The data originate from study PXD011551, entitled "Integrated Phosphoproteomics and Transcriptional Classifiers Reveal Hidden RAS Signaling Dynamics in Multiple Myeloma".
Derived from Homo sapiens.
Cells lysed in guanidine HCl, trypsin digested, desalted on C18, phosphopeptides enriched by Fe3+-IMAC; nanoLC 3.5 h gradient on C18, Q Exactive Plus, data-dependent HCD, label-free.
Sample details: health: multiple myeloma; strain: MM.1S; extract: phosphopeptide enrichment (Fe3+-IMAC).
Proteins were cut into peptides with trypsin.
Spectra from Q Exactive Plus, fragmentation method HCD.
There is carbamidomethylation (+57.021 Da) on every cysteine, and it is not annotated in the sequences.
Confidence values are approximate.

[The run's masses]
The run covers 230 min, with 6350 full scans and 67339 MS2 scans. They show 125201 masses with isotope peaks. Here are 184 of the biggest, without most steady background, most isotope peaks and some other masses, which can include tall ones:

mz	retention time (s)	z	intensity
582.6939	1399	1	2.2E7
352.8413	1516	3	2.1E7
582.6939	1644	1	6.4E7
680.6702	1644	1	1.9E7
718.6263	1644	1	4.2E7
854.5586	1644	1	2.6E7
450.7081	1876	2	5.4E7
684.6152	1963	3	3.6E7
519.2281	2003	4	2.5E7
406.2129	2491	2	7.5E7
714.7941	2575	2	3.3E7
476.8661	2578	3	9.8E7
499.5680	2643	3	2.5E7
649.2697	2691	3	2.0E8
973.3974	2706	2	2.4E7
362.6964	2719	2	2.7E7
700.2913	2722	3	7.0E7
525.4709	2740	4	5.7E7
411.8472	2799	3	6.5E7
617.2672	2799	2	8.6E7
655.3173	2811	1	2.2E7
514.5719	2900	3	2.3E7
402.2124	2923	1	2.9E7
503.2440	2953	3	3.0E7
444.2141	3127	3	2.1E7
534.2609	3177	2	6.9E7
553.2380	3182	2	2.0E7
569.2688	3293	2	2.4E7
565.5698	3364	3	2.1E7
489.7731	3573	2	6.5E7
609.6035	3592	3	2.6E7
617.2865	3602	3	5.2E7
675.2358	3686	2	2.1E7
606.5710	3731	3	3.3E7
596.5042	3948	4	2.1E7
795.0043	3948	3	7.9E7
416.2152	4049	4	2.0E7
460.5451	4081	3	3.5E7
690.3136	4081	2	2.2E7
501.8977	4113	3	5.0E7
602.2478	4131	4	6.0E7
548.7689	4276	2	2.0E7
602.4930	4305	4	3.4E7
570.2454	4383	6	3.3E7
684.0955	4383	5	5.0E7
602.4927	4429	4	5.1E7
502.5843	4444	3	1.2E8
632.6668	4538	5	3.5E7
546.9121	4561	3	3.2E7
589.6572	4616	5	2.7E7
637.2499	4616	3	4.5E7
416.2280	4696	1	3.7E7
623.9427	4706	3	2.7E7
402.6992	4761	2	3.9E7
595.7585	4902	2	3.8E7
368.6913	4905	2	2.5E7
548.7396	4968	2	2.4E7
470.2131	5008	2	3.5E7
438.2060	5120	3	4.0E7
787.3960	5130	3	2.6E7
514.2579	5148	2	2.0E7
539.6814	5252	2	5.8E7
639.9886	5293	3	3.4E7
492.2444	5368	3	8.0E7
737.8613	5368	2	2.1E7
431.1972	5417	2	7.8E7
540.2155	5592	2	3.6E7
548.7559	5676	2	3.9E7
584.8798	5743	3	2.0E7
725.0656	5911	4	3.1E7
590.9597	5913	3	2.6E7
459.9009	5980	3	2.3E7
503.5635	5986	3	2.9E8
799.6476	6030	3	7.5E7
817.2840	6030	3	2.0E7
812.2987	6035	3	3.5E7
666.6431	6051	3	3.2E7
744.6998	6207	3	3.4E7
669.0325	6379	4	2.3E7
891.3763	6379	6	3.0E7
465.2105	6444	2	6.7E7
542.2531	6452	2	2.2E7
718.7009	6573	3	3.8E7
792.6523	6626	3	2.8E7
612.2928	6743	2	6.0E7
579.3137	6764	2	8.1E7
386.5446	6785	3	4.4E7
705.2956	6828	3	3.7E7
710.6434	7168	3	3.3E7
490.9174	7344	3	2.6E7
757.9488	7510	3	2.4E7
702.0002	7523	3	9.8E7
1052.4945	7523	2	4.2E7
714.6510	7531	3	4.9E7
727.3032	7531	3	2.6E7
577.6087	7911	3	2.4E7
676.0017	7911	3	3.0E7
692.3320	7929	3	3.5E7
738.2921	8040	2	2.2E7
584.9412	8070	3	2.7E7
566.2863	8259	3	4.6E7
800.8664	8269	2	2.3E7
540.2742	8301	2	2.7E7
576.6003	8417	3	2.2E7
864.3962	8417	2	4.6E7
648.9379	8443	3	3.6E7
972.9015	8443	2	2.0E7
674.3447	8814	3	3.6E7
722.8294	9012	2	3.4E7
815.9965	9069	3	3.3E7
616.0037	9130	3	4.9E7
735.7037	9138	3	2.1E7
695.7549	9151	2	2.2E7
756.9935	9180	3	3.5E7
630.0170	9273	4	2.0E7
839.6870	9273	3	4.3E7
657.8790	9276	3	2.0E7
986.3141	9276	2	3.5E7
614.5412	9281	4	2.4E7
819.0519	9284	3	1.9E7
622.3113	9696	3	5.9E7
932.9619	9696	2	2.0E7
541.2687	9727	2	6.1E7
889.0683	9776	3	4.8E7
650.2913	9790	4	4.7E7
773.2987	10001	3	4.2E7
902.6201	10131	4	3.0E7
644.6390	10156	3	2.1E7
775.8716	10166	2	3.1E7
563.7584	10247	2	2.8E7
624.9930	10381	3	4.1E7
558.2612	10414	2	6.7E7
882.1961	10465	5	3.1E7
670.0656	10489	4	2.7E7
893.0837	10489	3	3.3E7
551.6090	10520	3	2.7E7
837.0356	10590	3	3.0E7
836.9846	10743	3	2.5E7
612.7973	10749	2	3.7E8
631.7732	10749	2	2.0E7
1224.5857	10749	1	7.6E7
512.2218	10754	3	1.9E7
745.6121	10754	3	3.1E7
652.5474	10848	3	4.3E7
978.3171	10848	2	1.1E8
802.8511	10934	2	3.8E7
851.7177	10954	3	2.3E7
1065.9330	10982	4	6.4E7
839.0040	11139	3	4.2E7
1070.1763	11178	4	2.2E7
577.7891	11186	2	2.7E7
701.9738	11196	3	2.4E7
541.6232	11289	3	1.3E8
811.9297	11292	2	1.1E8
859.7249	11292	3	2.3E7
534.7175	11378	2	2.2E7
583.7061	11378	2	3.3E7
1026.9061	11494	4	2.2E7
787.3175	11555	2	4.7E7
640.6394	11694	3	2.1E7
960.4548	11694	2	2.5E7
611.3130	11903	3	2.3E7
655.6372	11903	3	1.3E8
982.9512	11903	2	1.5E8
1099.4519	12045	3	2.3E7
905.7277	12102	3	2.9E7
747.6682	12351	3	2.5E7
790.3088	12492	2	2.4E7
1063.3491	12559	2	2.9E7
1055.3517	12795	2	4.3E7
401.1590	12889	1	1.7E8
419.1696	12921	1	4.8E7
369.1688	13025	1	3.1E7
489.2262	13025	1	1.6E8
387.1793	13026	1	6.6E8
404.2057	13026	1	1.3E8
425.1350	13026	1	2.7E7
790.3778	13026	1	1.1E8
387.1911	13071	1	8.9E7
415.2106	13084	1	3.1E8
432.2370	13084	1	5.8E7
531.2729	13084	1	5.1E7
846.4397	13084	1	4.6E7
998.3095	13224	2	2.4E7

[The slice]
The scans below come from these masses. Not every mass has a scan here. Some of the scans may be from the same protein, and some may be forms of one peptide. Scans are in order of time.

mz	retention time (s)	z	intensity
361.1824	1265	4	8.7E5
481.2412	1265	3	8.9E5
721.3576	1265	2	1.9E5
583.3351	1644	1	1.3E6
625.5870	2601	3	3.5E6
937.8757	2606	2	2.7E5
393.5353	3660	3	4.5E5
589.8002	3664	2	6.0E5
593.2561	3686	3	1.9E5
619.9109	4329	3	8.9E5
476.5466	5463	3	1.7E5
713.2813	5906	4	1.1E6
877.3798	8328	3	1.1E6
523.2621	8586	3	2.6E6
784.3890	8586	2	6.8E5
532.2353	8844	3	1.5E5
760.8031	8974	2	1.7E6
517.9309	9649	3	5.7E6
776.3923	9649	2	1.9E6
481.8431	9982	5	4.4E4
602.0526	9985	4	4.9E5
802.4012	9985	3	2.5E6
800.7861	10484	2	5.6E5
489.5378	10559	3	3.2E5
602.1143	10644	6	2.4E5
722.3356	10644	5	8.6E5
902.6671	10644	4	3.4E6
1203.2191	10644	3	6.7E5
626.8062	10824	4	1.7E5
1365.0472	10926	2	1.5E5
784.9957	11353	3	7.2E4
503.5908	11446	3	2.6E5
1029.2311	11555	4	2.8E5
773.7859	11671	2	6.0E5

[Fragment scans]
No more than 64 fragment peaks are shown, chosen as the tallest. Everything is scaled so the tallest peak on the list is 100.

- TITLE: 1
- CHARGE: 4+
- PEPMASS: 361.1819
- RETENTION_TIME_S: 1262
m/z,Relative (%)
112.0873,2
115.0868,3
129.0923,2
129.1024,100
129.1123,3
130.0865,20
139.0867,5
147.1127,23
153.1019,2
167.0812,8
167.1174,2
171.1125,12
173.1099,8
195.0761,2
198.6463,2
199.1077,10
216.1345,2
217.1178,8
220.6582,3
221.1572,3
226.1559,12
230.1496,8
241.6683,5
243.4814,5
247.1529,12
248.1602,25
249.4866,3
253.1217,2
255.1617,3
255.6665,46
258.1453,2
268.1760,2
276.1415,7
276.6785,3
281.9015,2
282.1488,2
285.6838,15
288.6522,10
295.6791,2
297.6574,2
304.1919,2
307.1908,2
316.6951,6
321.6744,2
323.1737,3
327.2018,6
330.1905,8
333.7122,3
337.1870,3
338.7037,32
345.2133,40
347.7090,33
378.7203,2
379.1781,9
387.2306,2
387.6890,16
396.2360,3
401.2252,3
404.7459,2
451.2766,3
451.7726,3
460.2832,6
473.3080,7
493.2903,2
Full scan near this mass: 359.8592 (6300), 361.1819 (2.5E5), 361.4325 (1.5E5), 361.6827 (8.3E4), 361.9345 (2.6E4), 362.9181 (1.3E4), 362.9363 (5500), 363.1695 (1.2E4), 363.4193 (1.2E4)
Peptide call: KEPQEPEVCPTK
Chance of being right: 0.90
What each peak is: 129.1024: y1-H2O, 130.0865: y1-NH3, 147.1127: y1, 173.1099: y3++, 230.1496: a2, 248.1602: y2, 258.1453: b2, 327.2018: a3, 337.1870: b3-H2O, 345.2133: y3

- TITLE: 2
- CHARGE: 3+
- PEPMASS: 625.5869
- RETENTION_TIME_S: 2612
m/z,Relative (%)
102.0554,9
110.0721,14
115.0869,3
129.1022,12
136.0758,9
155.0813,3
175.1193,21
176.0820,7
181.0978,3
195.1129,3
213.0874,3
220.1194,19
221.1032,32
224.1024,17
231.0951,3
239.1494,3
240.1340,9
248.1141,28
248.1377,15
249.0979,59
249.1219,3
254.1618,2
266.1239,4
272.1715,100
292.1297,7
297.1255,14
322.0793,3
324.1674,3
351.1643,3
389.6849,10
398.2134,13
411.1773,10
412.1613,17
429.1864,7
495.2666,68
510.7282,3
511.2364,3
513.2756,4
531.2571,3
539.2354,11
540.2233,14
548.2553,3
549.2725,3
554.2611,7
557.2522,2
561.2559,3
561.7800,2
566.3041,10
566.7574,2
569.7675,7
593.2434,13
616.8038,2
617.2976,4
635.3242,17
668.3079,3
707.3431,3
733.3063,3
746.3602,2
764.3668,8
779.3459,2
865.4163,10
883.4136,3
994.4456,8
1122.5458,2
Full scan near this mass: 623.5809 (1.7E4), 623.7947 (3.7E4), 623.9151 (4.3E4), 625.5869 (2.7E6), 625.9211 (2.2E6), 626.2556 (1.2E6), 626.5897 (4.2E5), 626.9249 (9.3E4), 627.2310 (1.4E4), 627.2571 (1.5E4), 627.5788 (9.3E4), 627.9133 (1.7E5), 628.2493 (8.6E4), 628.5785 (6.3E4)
Peptide call: QHYQKETES[Phospho]APGS[Phospho]PR
Chance of being right: 0.90
Alternatives: QHYQKET[Phospho]ESAPGS[Phospho]PR, probability 0.10
These differ only in where the modification sits.
What each peak is under the best match: 102.0554: Imm-E, 110.0721: Imm-H, 136.0758: Imm-Y, 155.0813: internal PG, 175.1193: y1, 213.0874: internal ET-H2O, 231.0951: internal ET, 248.1141: b2-H2O, 248.1377: y5-H3PO4++, 249.0979: b2-NH3, 254.1618: y2-H2O, 266.1239: b2, 272.1715: y2, 292.1297: internal YQ, 297.1255: y5++, 322.0793: internal PGS[Phospho], 398.2134: y4-H3PO4, 411.1773: b3-H2O, 412.1613: b3-NH3, 429.1864: b3, 495.2666: y5-H3PO4, 539.2354: b4-H2O, 540.2233: b4-NH3, 557.2522: b4, 566.3041: y6-H3PO4, 593.2434: y5, 668.3079: b5-NH3, 733.3063: y7-H3PO4

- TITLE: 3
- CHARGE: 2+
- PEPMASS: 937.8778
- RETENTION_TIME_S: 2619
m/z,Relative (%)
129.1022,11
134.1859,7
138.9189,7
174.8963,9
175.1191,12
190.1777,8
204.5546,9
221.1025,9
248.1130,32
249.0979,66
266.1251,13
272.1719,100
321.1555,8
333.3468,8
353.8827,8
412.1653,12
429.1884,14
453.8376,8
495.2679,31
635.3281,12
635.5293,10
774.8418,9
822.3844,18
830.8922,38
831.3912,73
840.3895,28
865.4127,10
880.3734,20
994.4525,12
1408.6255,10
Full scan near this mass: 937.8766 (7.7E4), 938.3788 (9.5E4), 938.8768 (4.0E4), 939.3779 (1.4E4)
Same neutral mass as scan 2, in a different charge state and at about the same time. Recurring here: scan 2's b2, b3, y1 and y2.
Peptide call: QHYQKETES[Phospho]APGS[Phospho]PR
Chance of being right: 0.50
Alternatives: QHYQKET[Phospho]ESAPGS[Phospho]PR, probability 0.40
These differ only in where the modification sits.
What each peak is under the best match: 175.1191: y1, 248.1130: b2-H2O, 249.0979: b2-NH3, 266.1251: b2, 272.1719: y2, 412.1653: b3-NH3, 429.1884: b3, 495.2679: y5-H3PO4

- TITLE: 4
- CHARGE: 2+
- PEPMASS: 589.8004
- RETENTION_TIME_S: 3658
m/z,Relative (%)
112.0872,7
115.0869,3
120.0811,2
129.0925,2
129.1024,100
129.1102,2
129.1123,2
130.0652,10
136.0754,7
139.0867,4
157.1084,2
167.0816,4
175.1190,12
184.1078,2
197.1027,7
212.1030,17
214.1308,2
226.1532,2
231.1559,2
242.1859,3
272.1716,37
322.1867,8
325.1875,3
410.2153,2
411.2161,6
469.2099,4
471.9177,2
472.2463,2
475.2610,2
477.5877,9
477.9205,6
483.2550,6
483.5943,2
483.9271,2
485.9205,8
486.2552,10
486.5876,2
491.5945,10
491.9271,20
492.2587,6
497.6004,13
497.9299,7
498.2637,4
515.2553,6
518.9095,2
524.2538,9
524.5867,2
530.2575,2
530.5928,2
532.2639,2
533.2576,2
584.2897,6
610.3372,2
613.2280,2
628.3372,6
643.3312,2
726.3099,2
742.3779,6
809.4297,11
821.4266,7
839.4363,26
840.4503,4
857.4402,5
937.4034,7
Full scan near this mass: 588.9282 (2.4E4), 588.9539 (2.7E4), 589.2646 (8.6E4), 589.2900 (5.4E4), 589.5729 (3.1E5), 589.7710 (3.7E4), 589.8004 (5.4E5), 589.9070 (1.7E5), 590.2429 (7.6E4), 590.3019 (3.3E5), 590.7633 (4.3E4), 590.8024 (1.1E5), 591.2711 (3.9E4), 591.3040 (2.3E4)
Peptide call: IKPNLSSS[Phospho]PR
Chance of being right: 0.85
Alternatives: IKPNLS[Phospho]SSPR, probability 0.10; IKPNLSS[Phospho]SPR, probability 0.05
These differ only in where the modification sits.
What each peak is under the best match: 112.0872: Imm-R-NH3, 129.1123: Imm-R, 157.1084: y1-H2O, 175.1190: y1, 242.1859: b2, 272.1716: y2, 325.1875: internal PNL, 469.2099: y8++, 515.2553: y5-H3PO4, 524.2538: y9-H2O++, 533.2576: y9++, 613.2280: y5, 628.3372: y6-H3PO4, 726.3099: y6, 742.3779: y7-H3PO4, 839.4363: y8-H3PO4, 937.4034: y8

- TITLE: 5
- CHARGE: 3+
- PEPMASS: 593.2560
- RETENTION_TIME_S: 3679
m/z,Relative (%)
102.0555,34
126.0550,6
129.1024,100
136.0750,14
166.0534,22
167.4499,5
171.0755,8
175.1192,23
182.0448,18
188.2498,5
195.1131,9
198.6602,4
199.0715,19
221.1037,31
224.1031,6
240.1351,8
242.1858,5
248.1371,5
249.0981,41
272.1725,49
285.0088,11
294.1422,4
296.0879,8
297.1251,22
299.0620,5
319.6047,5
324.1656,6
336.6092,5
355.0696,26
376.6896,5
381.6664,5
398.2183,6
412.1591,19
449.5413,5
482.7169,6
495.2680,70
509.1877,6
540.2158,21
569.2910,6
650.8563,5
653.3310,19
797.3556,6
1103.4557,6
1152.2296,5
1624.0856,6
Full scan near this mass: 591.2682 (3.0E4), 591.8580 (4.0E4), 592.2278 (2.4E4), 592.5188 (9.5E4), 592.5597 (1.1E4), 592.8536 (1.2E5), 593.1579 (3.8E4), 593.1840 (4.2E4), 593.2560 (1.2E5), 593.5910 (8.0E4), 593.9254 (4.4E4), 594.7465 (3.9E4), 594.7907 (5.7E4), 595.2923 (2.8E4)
Relative to scan 2, this peptide measures about 96.99 Da lighter. Recurring here: that scan's y1, y2 and y5++.
Peptide call: [Gln->pyro-Glu]-QHYQKETESAPGS[Phospho]PR
Chance of being right: 0.99
What each peak is: 102.0555: Imm-E, 136.0750: Imm-Y, 175.1192: y1, 221.1037: a2, 248.1371: y5-H3PO4++, 249.0981: b2, 272.1725: y2, 297.1251: y5++, 398.2183: y4-H3PO4, 412.1591: b3, 495.2680: y5-H3PO4, 540.2158: b4, 653.3310: y7-H3PO4, 797.3556: b6

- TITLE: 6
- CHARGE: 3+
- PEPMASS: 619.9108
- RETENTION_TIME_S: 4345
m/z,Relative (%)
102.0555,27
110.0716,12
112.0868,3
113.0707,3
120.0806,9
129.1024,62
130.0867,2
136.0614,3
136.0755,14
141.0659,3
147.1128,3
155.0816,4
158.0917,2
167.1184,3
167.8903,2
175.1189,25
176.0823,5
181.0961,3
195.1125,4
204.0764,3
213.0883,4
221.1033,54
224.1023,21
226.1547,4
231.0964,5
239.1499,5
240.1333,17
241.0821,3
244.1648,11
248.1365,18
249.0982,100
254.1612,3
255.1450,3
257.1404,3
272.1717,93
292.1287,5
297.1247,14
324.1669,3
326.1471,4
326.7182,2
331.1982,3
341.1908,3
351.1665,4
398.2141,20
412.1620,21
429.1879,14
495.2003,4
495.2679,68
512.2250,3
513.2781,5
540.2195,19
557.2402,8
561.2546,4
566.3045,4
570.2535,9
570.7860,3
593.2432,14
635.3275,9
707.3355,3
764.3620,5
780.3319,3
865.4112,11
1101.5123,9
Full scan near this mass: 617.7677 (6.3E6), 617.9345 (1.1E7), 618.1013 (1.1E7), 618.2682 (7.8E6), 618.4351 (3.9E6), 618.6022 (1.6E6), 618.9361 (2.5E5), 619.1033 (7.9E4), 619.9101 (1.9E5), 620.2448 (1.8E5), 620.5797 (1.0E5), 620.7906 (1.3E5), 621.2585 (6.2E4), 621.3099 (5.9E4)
Relative to scan 5, this peptide measures about 79.96 Da heavier. Recurring here: scan 5's b2, b3, b4, y1, y2 and y5++.
Peptide call: [Gln->pyro-Glu]-QHYQKETES[Phospho]APGS[Phospho]PR
Chance of being right: 0.75
Alternatives: [Gln->pyro-Glu]-QHYQKET[Phospho]ESAPGS[Phospho]PR, probability 0.20
These differ only in where the modification sits.
What each peak is under the best match: 102.0555: Imm-E, 110.0716: Imm-H, 112.0868: Imm-R-NH3, 136.0755: Imm-Y, 155.0816: internal PG, 158.0917: y1-NH3, 175.1189: y1, 213.0883: internal ET-H2O, 221.1033: a2, 231.0964: internal ET, 248.1365: y5-H3PO4++, 249.0982: b2, 254.1612: y2-H2O, 255.1450: y2-NH3, 272.1717: y2, 292.1287: internal YQ, 297.1247: y5++, 326.1471: b5-NH3++, 341.1908: y3-H3PO4, 398.2141: y4-H3PO4, 412.1620: b3, 429.1879: internal HYQ, 495.2679: y5-H3PO4, 512.2250: a4, 540.2195: b4, 566.3045: y6-H3PO4, 593.2432: y5, 780.3319: b6-NH3

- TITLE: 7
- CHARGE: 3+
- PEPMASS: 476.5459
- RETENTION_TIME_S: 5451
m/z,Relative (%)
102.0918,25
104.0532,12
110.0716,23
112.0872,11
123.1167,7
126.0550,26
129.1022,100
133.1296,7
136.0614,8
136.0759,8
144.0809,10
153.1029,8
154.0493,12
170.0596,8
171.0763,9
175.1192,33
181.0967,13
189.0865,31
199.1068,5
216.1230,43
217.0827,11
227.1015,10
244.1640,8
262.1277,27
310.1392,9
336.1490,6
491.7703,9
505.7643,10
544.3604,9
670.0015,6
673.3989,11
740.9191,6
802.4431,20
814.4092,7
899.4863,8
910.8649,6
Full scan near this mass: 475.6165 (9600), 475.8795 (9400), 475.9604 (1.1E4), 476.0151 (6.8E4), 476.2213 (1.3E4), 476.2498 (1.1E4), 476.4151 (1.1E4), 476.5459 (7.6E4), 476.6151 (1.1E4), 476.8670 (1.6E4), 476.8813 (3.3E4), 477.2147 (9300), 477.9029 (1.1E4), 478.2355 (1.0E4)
Peptide call: SEMT[Phospho]PEELQKR
Chance of being right: 0.98
What each peak is: 104.0532: Imm-M, 112.0872: Imm-R-NH3, 175.1192: y1, 189.0865: a2, 217.0827: b2, 491.7703: y8-H3PO4++, 544.3604: y4, 673.3989: y5, 802.4431: y6, 899.4863: y7

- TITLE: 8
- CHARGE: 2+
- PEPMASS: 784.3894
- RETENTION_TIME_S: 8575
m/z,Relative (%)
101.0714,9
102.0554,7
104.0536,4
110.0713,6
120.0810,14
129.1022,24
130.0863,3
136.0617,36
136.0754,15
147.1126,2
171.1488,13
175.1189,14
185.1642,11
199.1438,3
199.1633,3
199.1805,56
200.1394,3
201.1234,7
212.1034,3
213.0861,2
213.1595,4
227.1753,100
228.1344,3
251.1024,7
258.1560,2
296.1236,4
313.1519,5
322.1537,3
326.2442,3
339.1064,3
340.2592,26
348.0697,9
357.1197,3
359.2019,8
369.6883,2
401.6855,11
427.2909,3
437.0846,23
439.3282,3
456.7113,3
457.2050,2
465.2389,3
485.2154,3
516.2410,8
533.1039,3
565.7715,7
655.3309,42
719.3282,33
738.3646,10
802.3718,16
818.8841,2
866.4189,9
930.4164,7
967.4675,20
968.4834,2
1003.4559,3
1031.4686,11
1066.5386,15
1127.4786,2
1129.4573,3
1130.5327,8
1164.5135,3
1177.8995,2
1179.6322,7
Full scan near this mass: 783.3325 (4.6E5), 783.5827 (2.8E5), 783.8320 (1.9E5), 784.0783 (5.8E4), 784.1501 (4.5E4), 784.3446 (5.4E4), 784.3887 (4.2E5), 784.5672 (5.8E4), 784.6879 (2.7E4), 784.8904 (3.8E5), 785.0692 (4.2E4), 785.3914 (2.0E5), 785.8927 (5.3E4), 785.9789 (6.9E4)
Peptide call: ILIVTQT[Phospho]PHYM[Oxidation]R
Chance of being right: 0.99
What each peak is: 101.0714: Imm-Q, 104.0536: Imm-M, 110.0713: Imm-H, 136.0754: Imm-Y, 175.1189: y1, 185.1642: internal IV-CO, 199.1805: a2, 201.1234: internal VT, 213.1595: internal IV, 227.1753: b2, 258.1560: y2-CH4SO, 322.1537: y2, 326.2442: internal LIV, 340.2592: b3, 401.6855: y6-H3PO4++, 427.2909: internal LIVT, 439.3282: b4, 485.2154: y3, 516.2410: y8-H3PO4++, 565.7715: y9-H3PO4++, 655.3309: y5-CH4SO, 719.3282: y5, 802.3718: y6-H3PO4, 930.4164: y7-H3PO4, 1031.4686: y8-H3PO4, 1066.5386: b9-NH3, 1129.4573: y8, 1130.5327: y9-H3PO4, 1164.5135: y9-CH4SO

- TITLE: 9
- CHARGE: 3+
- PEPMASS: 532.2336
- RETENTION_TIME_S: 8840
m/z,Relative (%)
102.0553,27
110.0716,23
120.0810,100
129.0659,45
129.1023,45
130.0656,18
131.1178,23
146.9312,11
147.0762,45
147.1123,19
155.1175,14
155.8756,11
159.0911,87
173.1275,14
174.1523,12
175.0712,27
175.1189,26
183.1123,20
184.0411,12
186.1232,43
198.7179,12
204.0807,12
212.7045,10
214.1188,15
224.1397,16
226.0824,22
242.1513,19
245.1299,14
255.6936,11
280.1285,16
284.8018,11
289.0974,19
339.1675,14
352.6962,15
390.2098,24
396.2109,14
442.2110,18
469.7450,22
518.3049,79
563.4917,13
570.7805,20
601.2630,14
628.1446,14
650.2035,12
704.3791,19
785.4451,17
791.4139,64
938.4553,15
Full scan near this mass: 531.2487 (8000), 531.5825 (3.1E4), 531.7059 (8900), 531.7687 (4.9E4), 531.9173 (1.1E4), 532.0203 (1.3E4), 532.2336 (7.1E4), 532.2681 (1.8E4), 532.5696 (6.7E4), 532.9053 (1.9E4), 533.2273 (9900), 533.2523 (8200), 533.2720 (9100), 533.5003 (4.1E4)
Peptide call: SSS[Phospho]LSDFSWSQRK
Chance of being right: 0.80
Alternatives: S[Phospho]SSLSDFSWSQRK, probability 0.05; SS[Phospho]SLSDFSWSQRK, probability 0.05; SSSLS[Phospho]DFSWSQRK, probability 0.05
These differ only in where the modification sits.
What each peak is under the best match: 120.0810: Imm-F, 129.1023: y1-H2O, 147.0762: a2, 147.1123: y1, 159.0911: Imm-W, 175.0712: b2, 352.6962: y5++, 396.2109: y6++, 469.7450: y7++, 518.3049: y4, 570.7805: y9++, 704.3791: y5, 791.4139: y6

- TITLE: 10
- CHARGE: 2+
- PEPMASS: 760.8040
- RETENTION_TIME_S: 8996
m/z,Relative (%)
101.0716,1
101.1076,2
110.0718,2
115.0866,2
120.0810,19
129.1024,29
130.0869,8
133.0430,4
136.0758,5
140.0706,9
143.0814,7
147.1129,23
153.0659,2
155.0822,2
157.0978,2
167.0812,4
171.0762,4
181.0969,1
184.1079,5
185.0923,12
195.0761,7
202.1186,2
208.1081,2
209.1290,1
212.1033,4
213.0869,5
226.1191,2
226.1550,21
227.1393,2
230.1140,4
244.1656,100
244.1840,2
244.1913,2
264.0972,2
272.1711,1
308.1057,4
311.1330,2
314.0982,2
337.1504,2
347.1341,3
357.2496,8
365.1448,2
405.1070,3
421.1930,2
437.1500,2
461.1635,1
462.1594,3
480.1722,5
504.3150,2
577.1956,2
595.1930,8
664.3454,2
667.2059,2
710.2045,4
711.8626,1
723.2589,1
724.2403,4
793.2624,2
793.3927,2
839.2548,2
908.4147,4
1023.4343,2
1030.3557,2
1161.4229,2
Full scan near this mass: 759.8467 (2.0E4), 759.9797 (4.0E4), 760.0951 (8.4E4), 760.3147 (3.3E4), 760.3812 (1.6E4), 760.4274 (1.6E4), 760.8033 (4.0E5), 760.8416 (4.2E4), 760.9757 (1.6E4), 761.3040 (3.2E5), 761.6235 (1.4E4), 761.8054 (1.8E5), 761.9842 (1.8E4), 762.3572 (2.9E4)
Peptide call: QTS[Phospho]TDDECFIPK
Chance of being right: 0.60
Alternatives: QTST[Phospho]DDECFIPK, probability 0.40
These differ only in where the modification sits.
What each peak is under the best match: 101.0716: a1, 101.1076: Imm-K, 120.0810: Imm-F, 129.1024: y1-H2O, 130.0869: y1-NH3, 133.0430: Imm-C(cam), 147.1129: y1, 202.1186: a2, 212.1033: b2-H2O, 213.0869: b2-NH3, 226.1550: y2-H2O, 227.1393: y2-NH3, 230.1140: b2, 244.1656: y2, 308.1057: internal CF, 357.2496: y3, 405.1070: internal DEC, 421.1930: internal CFI, 437.1500: internal ECF, 504.3150: y4, 664.3454: y5, 710.2045: b6-H2O, 793.3927: y6, 839.2548: b7-H2O, 908.4147: y7, 1023.4343: y8

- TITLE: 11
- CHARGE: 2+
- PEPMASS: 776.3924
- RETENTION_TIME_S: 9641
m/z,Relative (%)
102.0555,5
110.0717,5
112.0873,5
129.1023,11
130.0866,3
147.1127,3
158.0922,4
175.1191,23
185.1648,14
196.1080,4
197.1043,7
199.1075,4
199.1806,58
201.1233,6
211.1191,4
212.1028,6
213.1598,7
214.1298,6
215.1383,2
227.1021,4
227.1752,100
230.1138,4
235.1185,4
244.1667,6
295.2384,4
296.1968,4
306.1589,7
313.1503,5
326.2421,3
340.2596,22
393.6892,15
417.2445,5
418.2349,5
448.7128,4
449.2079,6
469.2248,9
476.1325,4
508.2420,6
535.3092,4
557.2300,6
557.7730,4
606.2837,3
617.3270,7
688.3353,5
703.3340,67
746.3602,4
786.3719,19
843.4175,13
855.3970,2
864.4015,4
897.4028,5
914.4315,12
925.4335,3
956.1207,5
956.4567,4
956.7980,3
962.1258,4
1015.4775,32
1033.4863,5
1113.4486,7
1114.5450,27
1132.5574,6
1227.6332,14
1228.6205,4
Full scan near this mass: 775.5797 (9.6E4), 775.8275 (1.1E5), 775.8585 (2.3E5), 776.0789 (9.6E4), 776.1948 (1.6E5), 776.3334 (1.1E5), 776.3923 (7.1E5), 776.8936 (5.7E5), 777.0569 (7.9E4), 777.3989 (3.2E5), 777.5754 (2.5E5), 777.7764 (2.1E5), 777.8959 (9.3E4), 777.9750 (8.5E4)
Relative to scan 8, the neutral mass is about 15.99 Da lighter. Shared peaks include scan 8's b2, b3 and y1. Moved by the same mass: scan 8's y2 to 306.1589, y3 to 469.2248, y5 to 703.3340, y8 to 1113.4486.
Peptide call: ILIVTQT[Phospho]PHYMR
Chance of being right: 0.99
What each peak is: 110.0717: Imm-H, 112.0873: Imm-R-NH3, 158.0922: y1-NH3, 175.1191: y1, 185.1648: internal IV-CO, 199.1806: a2, 201.1233: internal VT, 212.1028: internal TQ-H2O, 213.1598: internal IV, 227.1752: b2, 230.1138: internal TQ, 235.1185: internal PH, 306.1589: y2, 326.2421: internal LIV, 340.2596: b3, 393.6892: y6-H3PO4++, 469.2248: y3, 508.2420: y8-H3PO4++, 557.2300: y8++, 557.7730: y9-H3PO4++, 606.2837: y4, 703.3340: y5, 786.3719: y6-H3PO4, 914.4315: y7-H3PO4, 1015.4775: y8-H3PO4, 1113.4486: y8, 1114.5450: y9-H3PO4, 1227.6332: y10-H3PO4, 1228.6205: b10-H2O

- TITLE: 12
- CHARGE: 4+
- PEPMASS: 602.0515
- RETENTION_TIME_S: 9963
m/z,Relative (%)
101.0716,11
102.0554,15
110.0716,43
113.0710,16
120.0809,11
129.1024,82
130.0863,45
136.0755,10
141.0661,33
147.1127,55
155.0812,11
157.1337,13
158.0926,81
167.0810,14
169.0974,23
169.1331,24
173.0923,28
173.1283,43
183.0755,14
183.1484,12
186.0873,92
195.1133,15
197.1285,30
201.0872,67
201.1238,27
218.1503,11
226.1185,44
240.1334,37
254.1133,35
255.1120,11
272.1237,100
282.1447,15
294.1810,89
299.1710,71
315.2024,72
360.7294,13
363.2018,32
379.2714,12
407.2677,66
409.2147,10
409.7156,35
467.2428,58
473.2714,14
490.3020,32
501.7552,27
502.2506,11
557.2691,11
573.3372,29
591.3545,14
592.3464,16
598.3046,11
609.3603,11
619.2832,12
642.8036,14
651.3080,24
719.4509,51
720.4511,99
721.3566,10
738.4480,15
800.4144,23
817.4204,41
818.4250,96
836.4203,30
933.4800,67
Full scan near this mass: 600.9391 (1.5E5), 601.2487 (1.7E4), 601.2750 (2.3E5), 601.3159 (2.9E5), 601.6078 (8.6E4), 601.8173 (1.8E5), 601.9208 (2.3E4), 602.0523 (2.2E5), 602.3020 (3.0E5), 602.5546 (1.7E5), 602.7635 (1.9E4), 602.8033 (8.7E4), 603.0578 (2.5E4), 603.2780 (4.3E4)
Peptide call: NALPPVLTTVNGQS[Phospho]PPEHSAPAK
Chance of being right: 0.98
What each peak is: 101.0716: Imm-Q, 102.0554: Imm-E, 110.0716: Imm-H, 129.1024: y1-H2O, 130.0863: y1-NH3, 147.1127: y1, 158.0926: a2, 169.0974: internal AP, 169.1331: internal PV-CO, 186.0873: b2, 195.1133: internal PP, 197.1285: internal PV, 201.1238: y2-NH3, 218.1503: y2, 240.1334: internal APA, 282.1447: b3-NH3, 294.1810: internal PPV, 299.1710: b3, 315.2024: y3, 407.2677: internal LPPV, 409.7156: y8-H2O++, 467.2428: y9++, 473.2714: y5, 501.7552: y10-H3PO4++, 592.3464: b6, 609.3603: internal PPVLTT, 619.2832: internal PPEHSA, 721.3566: y7-H2O, 836.4203: y8, 933.4800: y9

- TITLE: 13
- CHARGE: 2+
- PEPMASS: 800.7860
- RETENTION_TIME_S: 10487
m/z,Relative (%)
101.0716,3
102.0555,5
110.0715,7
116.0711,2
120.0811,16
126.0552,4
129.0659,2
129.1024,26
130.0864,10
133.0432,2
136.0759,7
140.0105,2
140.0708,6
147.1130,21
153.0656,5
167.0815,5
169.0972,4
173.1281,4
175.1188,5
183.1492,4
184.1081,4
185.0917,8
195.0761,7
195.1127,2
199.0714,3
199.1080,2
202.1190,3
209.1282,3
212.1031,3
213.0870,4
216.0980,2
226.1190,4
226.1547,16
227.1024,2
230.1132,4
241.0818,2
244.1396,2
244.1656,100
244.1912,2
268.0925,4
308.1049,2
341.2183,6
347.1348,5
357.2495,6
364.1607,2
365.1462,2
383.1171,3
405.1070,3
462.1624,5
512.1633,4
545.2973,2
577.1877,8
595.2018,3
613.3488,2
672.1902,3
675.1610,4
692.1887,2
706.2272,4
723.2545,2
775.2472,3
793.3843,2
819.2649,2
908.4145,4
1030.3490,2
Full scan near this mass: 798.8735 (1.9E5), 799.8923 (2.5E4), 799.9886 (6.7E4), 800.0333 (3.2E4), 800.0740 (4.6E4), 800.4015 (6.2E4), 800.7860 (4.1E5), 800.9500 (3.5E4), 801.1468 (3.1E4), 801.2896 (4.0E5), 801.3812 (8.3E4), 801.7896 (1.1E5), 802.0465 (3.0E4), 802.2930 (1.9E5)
Peptide call: QTS[Phospho]T[Phospho]DDECFIPK
Chance of being right: 0.95
What each peak is: 101.0716: a1, 102.0555: Imm-E, 120.0811: Imm-F, 129.1024: y1-H2O, 130.0864: y1-NH3, 133.0432: Imm-C(cam), 147.1130: y1, 202.1190: a2, 212.1031: b2-H2O, 213.0870: b2-NH3, 226.1547: y2-H2O, 230.1132: b2, 244.1656: y2, 308.1049: internal CF, 357.2495: y3, 405.1070: internal DEC, 793.3843: y6, 908.4145: y7

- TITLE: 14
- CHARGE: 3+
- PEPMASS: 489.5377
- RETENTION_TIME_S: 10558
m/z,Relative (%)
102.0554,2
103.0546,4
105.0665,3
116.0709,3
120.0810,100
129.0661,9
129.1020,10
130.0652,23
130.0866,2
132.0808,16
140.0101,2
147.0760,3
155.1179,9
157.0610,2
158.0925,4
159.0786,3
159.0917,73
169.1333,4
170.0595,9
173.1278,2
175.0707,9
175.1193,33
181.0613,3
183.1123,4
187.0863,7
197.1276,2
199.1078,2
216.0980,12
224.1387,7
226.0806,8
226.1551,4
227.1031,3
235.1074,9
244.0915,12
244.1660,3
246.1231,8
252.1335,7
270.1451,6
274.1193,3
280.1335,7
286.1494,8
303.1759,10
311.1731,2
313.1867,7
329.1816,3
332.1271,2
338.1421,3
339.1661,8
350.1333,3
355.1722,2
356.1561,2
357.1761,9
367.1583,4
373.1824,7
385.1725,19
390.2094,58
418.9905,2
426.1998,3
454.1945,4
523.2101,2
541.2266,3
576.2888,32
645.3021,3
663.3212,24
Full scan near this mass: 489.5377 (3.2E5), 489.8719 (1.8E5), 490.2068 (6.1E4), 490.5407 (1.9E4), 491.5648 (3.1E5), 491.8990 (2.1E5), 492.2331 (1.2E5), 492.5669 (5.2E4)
Peptide call: SSS[Phospho]LSDFSWSQR
Chance of being right: 0.55
Alternatives: SSSLS[Phospho]DFSWSQR, probability 0.35
These differ only in where the modification sits.
What each peak is under the best match: 120.0810: Imm-F, 147.0760: a2, 157.0610: b2-H2O, 158.0925: y1-NH3, 159.0917: Imm-W, 175.0707: b2, 175.1193: y1, 216.0980: internal SQ, 235.1074: internal FS, 244.0915: b3-H3PO4, 246.1231: internal SW-CO, 274.1193: internal SW, 280.1335: y4-NH3++, 286.1494: y2-NH3, 303.1759: y2, 350.1333: internal SDF, 357.1761: b4-H3PO4, 373.1824: y3-NH3, 390.2094: y3, 576.2888: y4, 663.3212: y5

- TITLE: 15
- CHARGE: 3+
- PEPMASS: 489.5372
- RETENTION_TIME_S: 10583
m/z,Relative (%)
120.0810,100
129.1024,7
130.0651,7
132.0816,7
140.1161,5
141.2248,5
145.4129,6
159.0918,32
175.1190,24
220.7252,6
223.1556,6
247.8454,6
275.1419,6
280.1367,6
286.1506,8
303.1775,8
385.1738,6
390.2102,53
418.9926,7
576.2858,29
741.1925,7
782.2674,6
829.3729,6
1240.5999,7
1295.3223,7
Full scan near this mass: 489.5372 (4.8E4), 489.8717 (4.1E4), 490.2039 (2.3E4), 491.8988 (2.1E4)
Peptide call: SS[Phospho]SLSDFSWSQR
Chance of being right: 0.20
Alternatives: SSS[Phospho]LSDFSWSQR, probability 0.20; S[Phospho]SSLSDFSWSQR, probability 0.20; SSSLS[Phospho]DFSWSQR, probability 0.15; other, probability 0.25
These differ only in where the modification sits.
What each peak is under the best match: 120.0810: Imm-F, 159.0918: Imm-W, 175.1190: y1, 280.1367: y4-NH3++, 286.1506: y2-NH3, 303.1775: y2, 390.2102: y3, 576.2858: y4

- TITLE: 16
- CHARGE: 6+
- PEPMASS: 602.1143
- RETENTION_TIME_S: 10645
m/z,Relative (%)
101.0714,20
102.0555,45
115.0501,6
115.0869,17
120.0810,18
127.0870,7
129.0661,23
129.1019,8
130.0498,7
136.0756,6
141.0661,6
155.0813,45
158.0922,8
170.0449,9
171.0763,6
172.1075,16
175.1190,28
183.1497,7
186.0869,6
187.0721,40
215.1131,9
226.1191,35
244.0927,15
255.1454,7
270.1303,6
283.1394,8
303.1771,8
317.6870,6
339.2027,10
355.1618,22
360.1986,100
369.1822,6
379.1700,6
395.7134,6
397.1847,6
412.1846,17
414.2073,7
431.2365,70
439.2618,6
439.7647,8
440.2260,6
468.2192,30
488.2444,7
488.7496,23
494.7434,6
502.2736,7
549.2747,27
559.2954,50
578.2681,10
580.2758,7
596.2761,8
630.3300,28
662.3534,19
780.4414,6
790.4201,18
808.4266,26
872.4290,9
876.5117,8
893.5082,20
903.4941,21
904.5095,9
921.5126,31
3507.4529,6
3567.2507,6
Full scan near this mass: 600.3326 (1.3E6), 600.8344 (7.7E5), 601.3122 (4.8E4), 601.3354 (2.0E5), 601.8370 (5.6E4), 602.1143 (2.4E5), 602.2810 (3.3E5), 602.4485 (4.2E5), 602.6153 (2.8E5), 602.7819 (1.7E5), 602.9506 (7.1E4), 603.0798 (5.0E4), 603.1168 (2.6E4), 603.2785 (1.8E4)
Peptide call: ESPRPLQLPGAEGPAIS[Phospho]DGEEGGGEPGAGGGAAGAAGAGR
Chance of being right: 0.75
Alternatives: ES[Phospho]PRPLQLPGAEGPAISDGEEGGGEPGAGGGAAGAAGAGR, probability 0.15
These differ only in where the modification sits.
What each peak is under the best match: 101.0714: Imm-Q, 102.0555: a1, 115.0501: internal GG, 127.0870: internal PG-CO, 129.0661: internal GA, 155.0813: internal PG, 158.0922: y1-NH3, 175.1190: y1, 186.0869: internal GAG, 187.0721: internal EG, 215.1131: y2-NH3, 226.1191: internal PGA, 244.0927: internal EGG, 283.1394: internal PGAG, 303.1771: y3, 339.2027: internal PLQ, 355.1618: internal PGAE, 360.1986: y4, 395.7134: b7-H2O++, 397.1847: internal PGAGGG, 412.1846: internal PGAEG, 414.2073: y5-NH3, 431.2365: y5, 502.2736: y6, 549.2747: y15++, 559.2954: y7, 630.3300: y8, 662.3534: b6-H2O, 790.4201: b7-H2O, 808.4266: b7, 872.4290: y12, 903.4941: b8-H2O, 921.5126: b8

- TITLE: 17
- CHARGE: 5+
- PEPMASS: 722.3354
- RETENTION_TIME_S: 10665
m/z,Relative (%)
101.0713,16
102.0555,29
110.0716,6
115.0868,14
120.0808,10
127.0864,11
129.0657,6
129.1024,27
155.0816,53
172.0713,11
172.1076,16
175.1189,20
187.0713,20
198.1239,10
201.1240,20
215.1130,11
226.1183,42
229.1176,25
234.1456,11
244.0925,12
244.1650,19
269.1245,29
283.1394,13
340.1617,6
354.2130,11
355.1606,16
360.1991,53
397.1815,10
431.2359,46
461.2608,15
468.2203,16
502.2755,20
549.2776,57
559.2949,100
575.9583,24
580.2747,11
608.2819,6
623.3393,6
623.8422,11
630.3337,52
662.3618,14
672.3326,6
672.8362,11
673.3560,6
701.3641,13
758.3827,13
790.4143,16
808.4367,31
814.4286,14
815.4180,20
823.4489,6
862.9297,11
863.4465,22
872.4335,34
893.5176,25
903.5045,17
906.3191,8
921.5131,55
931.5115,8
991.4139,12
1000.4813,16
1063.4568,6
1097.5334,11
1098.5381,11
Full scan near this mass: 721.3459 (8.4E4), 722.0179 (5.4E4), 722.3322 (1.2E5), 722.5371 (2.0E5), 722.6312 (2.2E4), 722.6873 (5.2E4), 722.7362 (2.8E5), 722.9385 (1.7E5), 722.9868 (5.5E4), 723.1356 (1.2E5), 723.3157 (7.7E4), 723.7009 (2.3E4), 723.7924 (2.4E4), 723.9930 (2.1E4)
Peptide call: ESPRPLQLPGAEGPAIS[Phospho]DGEEGGGEPGAGGGAAGAAGAGR
Chance of being right: 0.90
What each peak is: 101.0713: Imm-Q, 102.0555: a1, 127.0864: internal PG-CO, 129.0657: internal GA, 155.0816: internal PG, 172.0713: internal GGG, 175.1189: y1, 187.0713: internal EG, 215.1130: y2-NH3, 226.1183: internal PGA, 244.0925: internal EGG, 283.1394: internal PGAG, 340.1617: internal PGAGG, 355.1606: internal PGAE, 360.1991: y4, 397.1815: internal PGAGGG, 431.2359: y5, 461.2608: b8++, 502.2755: y6, 549.2776: y15++, 559.2949: y7, 630.3337: y8, 662.3618: b6-H2O, 701.3641: y9, 758.3827: y10, 790.4143: b7-H2O, 808.4367: b7, 815.4180: y11, 872.4335: y12, 893.5176: a8, 903.5045: b8-H2O, 921.5131: b8, 1000.4813: y14, 1097.5334: y15, 1098.5381: y15 iso1

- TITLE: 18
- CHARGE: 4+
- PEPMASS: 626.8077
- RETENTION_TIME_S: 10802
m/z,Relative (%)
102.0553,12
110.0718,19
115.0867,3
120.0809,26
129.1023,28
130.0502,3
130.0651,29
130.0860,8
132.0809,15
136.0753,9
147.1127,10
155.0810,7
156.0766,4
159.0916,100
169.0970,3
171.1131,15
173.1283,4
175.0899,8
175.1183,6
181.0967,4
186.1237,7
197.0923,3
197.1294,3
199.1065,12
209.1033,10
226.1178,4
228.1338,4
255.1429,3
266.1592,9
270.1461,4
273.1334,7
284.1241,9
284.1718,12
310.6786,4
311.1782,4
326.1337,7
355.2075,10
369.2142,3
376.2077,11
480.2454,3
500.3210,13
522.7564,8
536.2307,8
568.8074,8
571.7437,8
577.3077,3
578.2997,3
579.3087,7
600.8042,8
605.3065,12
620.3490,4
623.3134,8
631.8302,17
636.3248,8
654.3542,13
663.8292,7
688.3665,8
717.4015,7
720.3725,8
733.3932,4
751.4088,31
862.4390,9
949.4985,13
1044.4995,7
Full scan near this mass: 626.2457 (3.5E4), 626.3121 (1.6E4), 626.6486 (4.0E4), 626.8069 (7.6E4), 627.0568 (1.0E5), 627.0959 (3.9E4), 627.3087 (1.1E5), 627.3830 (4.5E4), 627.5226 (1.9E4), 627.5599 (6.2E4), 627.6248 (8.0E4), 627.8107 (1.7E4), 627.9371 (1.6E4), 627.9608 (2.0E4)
Peptide call: KGS[Phospho]KVGDFGDAINWPTPGEIAHK
Chance of being right: 0.99
What each peak is: 102.0553: Imm-E, 110.0718: Imm-H, 120.0809: Imm-F, 129.1023: y1-H2O, 130.0860: y1-NH3, 147.1127: y1, 155.0810: internal PG, 159.0916: Imm-W, 169.0970: b2-NH3, 171.1131: internal PT-CO, 181.0967: internal PT-H2O, 186.1237: b2, 199.1065: internal PT, 209.1033: internal AH, 228.1338: internal IN, 255.1429: b3-H3PO4, 266.1592: y2-H2O, 284.1241: internal PGE, 284.1718: y2, 355.2075: y3, 376.2077: y7++, 522.7564: b11-H3PO4++, 536.2307: b10++, 571.7437: b11++, 579.3087: b12-H3PO4++, 605.3065: internal PGEIAH, 623.3134: y17+++, 636.3248: b13-H3PO4++, 654.3542: y6, 733.3932: y7-H2O, 751.4088: y7, 949.4985: y9, 1044.4995: b11-H3PO4

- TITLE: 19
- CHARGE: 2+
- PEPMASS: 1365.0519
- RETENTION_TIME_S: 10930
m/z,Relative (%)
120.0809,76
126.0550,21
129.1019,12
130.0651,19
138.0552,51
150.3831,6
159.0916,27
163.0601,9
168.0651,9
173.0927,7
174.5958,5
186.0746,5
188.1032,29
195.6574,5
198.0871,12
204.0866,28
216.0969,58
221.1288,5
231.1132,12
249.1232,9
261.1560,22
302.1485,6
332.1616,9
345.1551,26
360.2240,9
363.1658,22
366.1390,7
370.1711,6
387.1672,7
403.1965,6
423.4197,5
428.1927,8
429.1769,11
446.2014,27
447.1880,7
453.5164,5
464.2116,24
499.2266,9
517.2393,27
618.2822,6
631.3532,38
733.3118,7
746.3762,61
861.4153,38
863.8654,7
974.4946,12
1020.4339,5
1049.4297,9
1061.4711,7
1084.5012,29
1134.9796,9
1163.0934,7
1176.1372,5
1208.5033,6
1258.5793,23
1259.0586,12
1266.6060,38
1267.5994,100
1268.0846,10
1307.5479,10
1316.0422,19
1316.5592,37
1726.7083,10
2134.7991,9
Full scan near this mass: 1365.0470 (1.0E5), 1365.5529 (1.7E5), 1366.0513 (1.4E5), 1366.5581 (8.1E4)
Peptide call: NTFTAWS[Phospho]DEESDYEIDDRDVNK
Chance of being right: 0.70
Alternatives: NTFTAWSDEES[Phospho]DYEIDDRDVNK, probability 0.30
These differ only in where the modification sits.
What each peak is under the best match: 120.0809: Imm-F, 129.1019: y1-H2O, 159.0916: Imm-W, 173.0927: internal TA, 188.1032: a2, 198.0871: b2-H2O, 216.0969: b2, 221.1288: internal TF-CO, 231.1132: internal TF-H2O, 249.1232: internal TF, 261.1560: y2, 345.1551: b3-H2O, 360.2240: y3, 363.1658: b3, 446.2014: b4-H2O, 447.1880: b4-NH3, 464.2116: b4, 517.2393: b5-H2O, 631.3532: y5, 746.3762: y6, 861.4153: y7, 863.8654: y14++, 974.4946: y8, 1134.9796: y19-H3PO4++, 1208.5033: y20-H3PO4++, 1259.0586: y21-H3PO4++, 1266.6060: y10, 1316.0422: prec-H3PO4++, 1726.7083: y14

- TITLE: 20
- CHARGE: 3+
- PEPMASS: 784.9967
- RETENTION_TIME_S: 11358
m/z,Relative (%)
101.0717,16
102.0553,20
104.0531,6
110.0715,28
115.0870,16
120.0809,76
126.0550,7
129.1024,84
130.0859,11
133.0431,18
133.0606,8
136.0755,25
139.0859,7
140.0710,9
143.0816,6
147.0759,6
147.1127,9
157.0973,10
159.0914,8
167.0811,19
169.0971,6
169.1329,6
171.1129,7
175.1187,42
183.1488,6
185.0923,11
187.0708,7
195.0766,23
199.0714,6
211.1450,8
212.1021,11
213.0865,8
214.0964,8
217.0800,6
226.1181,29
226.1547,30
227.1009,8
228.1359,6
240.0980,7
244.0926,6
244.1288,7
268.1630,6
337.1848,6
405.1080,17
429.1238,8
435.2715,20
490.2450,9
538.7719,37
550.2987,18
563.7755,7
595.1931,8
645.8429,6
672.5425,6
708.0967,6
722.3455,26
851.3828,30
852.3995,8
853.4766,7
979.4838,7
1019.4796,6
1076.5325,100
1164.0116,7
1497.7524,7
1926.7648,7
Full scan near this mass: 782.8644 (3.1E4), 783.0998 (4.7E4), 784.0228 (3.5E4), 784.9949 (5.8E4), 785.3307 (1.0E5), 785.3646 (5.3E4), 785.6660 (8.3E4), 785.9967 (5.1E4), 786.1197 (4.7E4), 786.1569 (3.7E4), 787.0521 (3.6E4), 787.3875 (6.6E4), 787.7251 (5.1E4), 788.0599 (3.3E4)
Peptide call: QTS[Phospho]TDDECFIPKEGDDFLR
Chance of being right: 0.45
Alternatives: QTST[Phospho]DDECFIPKEGDDFLR, probability 0.40; other, probability 0.15
These differ only in where the modification sits.
What each peak is under the best match: 101.0717: a1, 102.0553: Imm-E, 120.0809: Imm-F, 133.0431: Imm-C(cam), 175.1187: y1, 183.1488: internal IP-CO, 187.0708: internal EG, 199.0714: internal TD-H2O, 211.1450: internal IP, 212.1021: b2-H2O, 213.0865: b2-NH3, 217.0800: internal TD, 226.1547: internal PK, 405.1080: internal DEC, 435.2715: y3, 490.2450: y8++, 538.7719: y9++, 550.2987: y4, 722.3455: y6, 851.3828: y7, 979.4838: y8, 1076.5325: y9

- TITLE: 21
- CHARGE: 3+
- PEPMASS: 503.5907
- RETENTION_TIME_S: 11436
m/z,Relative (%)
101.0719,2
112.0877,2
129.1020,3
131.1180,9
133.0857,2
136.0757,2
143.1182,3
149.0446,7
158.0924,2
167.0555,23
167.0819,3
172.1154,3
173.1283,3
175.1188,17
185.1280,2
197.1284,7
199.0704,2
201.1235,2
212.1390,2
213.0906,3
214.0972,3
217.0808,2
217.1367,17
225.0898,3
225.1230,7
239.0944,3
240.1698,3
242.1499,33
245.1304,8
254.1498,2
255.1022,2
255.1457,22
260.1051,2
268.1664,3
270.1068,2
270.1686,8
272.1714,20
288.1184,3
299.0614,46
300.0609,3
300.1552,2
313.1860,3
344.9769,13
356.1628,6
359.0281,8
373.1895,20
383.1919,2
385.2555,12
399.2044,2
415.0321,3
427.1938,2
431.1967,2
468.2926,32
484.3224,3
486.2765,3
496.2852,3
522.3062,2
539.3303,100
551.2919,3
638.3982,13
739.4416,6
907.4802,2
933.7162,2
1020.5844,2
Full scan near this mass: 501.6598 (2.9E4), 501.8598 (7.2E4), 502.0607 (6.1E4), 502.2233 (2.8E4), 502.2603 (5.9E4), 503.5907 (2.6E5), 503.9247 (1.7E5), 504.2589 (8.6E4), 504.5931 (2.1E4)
Peptide call: IQMLADTVAT[Phospho]LPR
Chance of being right: 0.99
What each peak is: 101.0719: Imm-Q, 112.0877: Imm-R-NH3, 158.0924: y1-NH3, 173.1283: internal TV-CO, 175.1188: y1, 185.1280: internal LA, 199.0704: internal DT-H2O, 201.1235: internal TV, 217.0808: internal DT, 217.1367: internal ML-CO, 225.1230: b2-NH3, 242.1499: b2, 245.1304: internal ML, 255.1457: y2-NH3, 260.1051: internal QM, 270.1068: internal ADT-H2O, 270.1686: y5-H3PO4++, 272.1714: y2, 288.1184: internal ADT, 300.1552: internal LAD, 356.1628: b3-NH3, 373.1895: b3, 385.2555: y3, 431.1967: internal MLAD, 468.2926: y4-H3PO4, 486.2765: b4, 539.3303: y5-H3PO4, 638.3982: y6-H3PO4, 739.4416: y7-H3PO4

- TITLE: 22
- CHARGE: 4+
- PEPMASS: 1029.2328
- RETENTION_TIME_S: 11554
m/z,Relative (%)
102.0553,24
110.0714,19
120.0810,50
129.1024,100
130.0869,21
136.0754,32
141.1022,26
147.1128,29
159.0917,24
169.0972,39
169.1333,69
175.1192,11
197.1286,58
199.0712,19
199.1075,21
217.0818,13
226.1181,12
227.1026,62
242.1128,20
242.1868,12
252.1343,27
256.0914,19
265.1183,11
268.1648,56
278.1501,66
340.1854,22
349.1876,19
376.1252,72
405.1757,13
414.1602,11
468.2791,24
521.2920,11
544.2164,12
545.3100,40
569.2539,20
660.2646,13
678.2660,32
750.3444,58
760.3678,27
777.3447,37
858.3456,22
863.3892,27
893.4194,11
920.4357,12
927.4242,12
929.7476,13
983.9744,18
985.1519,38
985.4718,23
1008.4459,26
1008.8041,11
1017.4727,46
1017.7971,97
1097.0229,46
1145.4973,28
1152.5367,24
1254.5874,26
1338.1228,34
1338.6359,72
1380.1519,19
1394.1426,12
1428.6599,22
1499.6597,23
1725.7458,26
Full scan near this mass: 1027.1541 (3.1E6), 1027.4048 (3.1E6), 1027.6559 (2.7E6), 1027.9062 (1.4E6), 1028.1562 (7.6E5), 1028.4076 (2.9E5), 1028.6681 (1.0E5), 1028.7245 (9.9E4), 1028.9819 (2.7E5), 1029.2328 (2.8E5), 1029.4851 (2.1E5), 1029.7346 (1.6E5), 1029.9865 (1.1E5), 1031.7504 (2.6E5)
Peptide call: GSESAT[Phospho]YVPVAPPTPAWQPEIKPEPAWHDQDETSSVK via the M+2 peak
Chance of being right: 0.30
Alternatives: GSES[Phospho]ATYVPVAPPTPAWQPEIKPEPAWHDQDETSSVK via the M+2 peak, probability 0.25; GS[Phospho]ESATYVPVAPPTPAWQPEIKPEPAWHDQDETSSVK via the M+2 peak, probability 0.15; GSESATYVPVAPPT[Phospho]PAWQ[Deamidated]PEIKPEPAWHDQDETSSVK via the M+1 peak, probability 0.10; other, probability 0.20
What each peak is under the best match: 102.0553: Imm-E, 110.0714: Imm-H, 129.1024: y1-H2O, 130.0869: y1-NH3, 136.0754: Imm-Y, 147.1128: y1, 159.0917: Imm-W, 256.0914: b3-H2O, 268.1648: internal PVA, 340.1854: internal PEI, 414.1602: b5-H2O, 468.2791: internal PEIK, 521.2920: y5, 678.2660: b7-H3PO4, 750.3444: y13++, 777.3447: b8-H3PO4, 863.3892: y15++, 893.4194: y8, 927.4242: y16++, 983.9744: y17++, 1008.4459: y9, 1097.0229: y19++, 1145.4973: y10, 1152.5367: y20-NH3++, 1338.1228: y23++, 1338.6359: y23++ iso1, 1380.1519: y24-NH3++, 1428.6599: y25-NH3++, 1499.6597: y13, 1725.7458: y15

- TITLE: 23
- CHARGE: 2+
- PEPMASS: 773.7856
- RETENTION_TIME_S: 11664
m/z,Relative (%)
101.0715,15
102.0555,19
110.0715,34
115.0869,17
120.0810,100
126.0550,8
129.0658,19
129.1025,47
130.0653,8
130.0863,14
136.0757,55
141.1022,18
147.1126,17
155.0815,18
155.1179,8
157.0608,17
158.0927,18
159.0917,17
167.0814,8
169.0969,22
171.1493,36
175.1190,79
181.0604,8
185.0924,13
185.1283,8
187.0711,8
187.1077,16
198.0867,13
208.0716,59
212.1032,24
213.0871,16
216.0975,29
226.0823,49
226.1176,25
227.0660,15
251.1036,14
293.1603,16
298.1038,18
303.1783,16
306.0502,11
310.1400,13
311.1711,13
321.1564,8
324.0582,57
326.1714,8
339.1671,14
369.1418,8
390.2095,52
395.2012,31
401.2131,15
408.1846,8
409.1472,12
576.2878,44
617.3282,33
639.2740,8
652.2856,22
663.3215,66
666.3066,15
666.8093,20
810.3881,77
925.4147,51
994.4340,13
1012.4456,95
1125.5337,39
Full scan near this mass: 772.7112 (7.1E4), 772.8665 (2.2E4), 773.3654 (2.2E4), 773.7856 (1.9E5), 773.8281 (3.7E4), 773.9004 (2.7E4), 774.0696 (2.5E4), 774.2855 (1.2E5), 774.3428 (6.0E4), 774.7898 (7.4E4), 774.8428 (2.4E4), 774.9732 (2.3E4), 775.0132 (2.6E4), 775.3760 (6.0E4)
Peptide call: SS[Phospho]S[Phospho]LSDFSWSQR
Chance of being right: 0.50
Alternatives: S[Phospho]SS[Phospho]LSDFSWSQR, probability 0.40; S[Phospho]S[Phospho]SLSDFSWSQR, probability 0.05
These differ only in where the modification sits.
What each peak is under the best match: 101.0715: Imm-Q, 120.0810: Imm-F, 157.0608: b2-H3PO4, 158.0927: y1-NH3, 159.0917: Imm-W, 175.1190: y1, 198.0867: internal SQ-H2O, 216.0975: internal SQ, 303.1783: y2, 324.0582: b3-H3PO4, 390.2095: y3, 576.2878: y4, 663.3215: y5, 810.3881: y6, 925.4147: y7, 994.4340: y8-H2O, 1012.4456: y8, 1125.5337: y9

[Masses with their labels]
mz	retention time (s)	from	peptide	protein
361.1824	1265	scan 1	KEPQEPEVCPTK	LCOR
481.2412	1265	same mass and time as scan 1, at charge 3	KEPQEPEVCPTK	LCOR
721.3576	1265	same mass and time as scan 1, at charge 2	KEPQEPEVCPTK	LCOR
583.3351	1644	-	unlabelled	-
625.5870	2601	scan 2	QHYQKETES[Phospho]APGS[Phospho]PR (site uncertain)	LARP1
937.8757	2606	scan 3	QHYQKETES[Phospho]APGS[Phospho]PR (site uncertain)	LARP1
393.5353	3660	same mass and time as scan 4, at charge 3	IKPNLSSS[Phospho]PR (site uncertain)	LCOR
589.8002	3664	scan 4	IKPNLSSS[Phospho]PR (site uncertain)	LCOR
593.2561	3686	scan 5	[Gln->pyro-Glu]-QHYQKETESAPGS[Phospho]PR	LARP1
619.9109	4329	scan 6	[Gln->pyro-Glu]-QHYQKETES[Phospho]APGS[Phospho]PR (site uncertain)	LARP1
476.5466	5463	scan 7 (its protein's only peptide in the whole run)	SEMT[Phospho]PEELQKR	SNRPD2 (rests on one peptide)
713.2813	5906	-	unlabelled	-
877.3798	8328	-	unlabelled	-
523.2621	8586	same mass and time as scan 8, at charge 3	ILIVTQT[Phospho]PHYM[Oxidation]R	LARP1
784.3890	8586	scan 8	ILIVTQT[Phospho]PHYM[Oxidation]R	LARP1
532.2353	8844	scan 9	SSS[Phospho]LSDFSWSQRK (site uncertain)	CYTIP
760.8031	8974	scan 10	QTS[Phospho]TDDECFIPK (site uncertain)	CYTIP
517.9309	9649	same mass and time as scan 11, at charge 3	ILIVTQT[Phospho]PHYMR	LARP1
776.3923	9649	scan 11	ILIVTQT[Phospho]PHYMR	LARP1
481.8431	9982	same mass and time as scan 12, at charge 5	NALPPVLTTVNGQS[Phospho]PPEHSAPAK	LARP1
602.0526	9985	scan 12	NALPPVLTTVNGQS[Phospho]PPEHSAPAK	LARP1
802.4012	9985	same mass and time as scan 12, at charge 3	NALPPVLTTVNGQS[Phospho]PPEHSAPAK	LARP1
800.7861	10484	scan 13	QTS[Phospho]T[Phospho]DDECFIPK	CYTIP
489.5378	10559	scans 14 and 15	SSS[Phospho]LSDFSWSQR (site uncertain)	CYTIP
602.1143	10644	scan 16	ESPRPLQLPGAEGPAIS[Phospho]DGEEGGGEPGAGGGAAGAAGAGR (site uncertain)	LARP1
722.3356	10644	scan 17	ESPRPLQLPGAEGPAIS[Phospho]DGEEGGGEPGAGGGAAGAAGAGR	LARP1
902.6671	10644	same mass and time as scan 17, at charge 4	ESPRPLQLPGAEGPAIS[Phospho]DGEEGGGEPGAGGGAAGAAGAGR	LARP1
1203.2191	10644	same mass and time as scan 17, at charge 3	ESPRPLQLPGAEGPAIS[Phospho]DGEEGGGEPGAGGGAAGAAGAGR	LARP1
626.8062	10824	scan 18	KGS[Phospho]KVGDFGDAINWPTPGEIAHK	LARP1
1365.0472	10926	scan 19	NTFTAWS[Phospho]DEESDYEIDDRDVNK (site uncertain)	LARP1
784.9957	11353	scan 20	QTS[Phospho]TDDECFIPKEGDDFLR (site uncertain)	CYTIP
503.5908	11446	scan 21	IQMLADTVAT[Phospho]LPR	CYTIP
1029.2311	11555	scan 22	GSESAT[Phospho]YVPVAPPTPAWQPEIKPEPAWHDQDETSSVK via the M+2 peak (only a guess)	LARP1, if the peptide is right
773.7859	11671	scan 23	SS[Phospho]S[Phospho]LSDFSWSQR (site uncertain)	CYTIP

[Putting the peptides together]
- Scans 1 and 4: 2 peptides of Isoform 3 of Ligand-dependent corepressor (LCOR, Q96JN0-3). These scans cover residues 586-607 of its 1557 residues.
- Scans 2, 3, 5, 6, 8, 11, 12, 16, 17, 18 and 19: 6 peptides of La-related protein 1 (LARP1, Q6PKG0). These scans cover residues 74-113, 130-152, 163-185, 509-523 and 621-654 of its 1096 residues. Scan 22 may belong here too.
- Scans 9, 10, 13, 14, 20, 21 and 23: 5 peptides of Cytohesin-interacting protein (CYTIP, O60759). These scans cover residues 42-54, 64-76 and 277-295 of its 359 residues. Scan 15 may belong here too.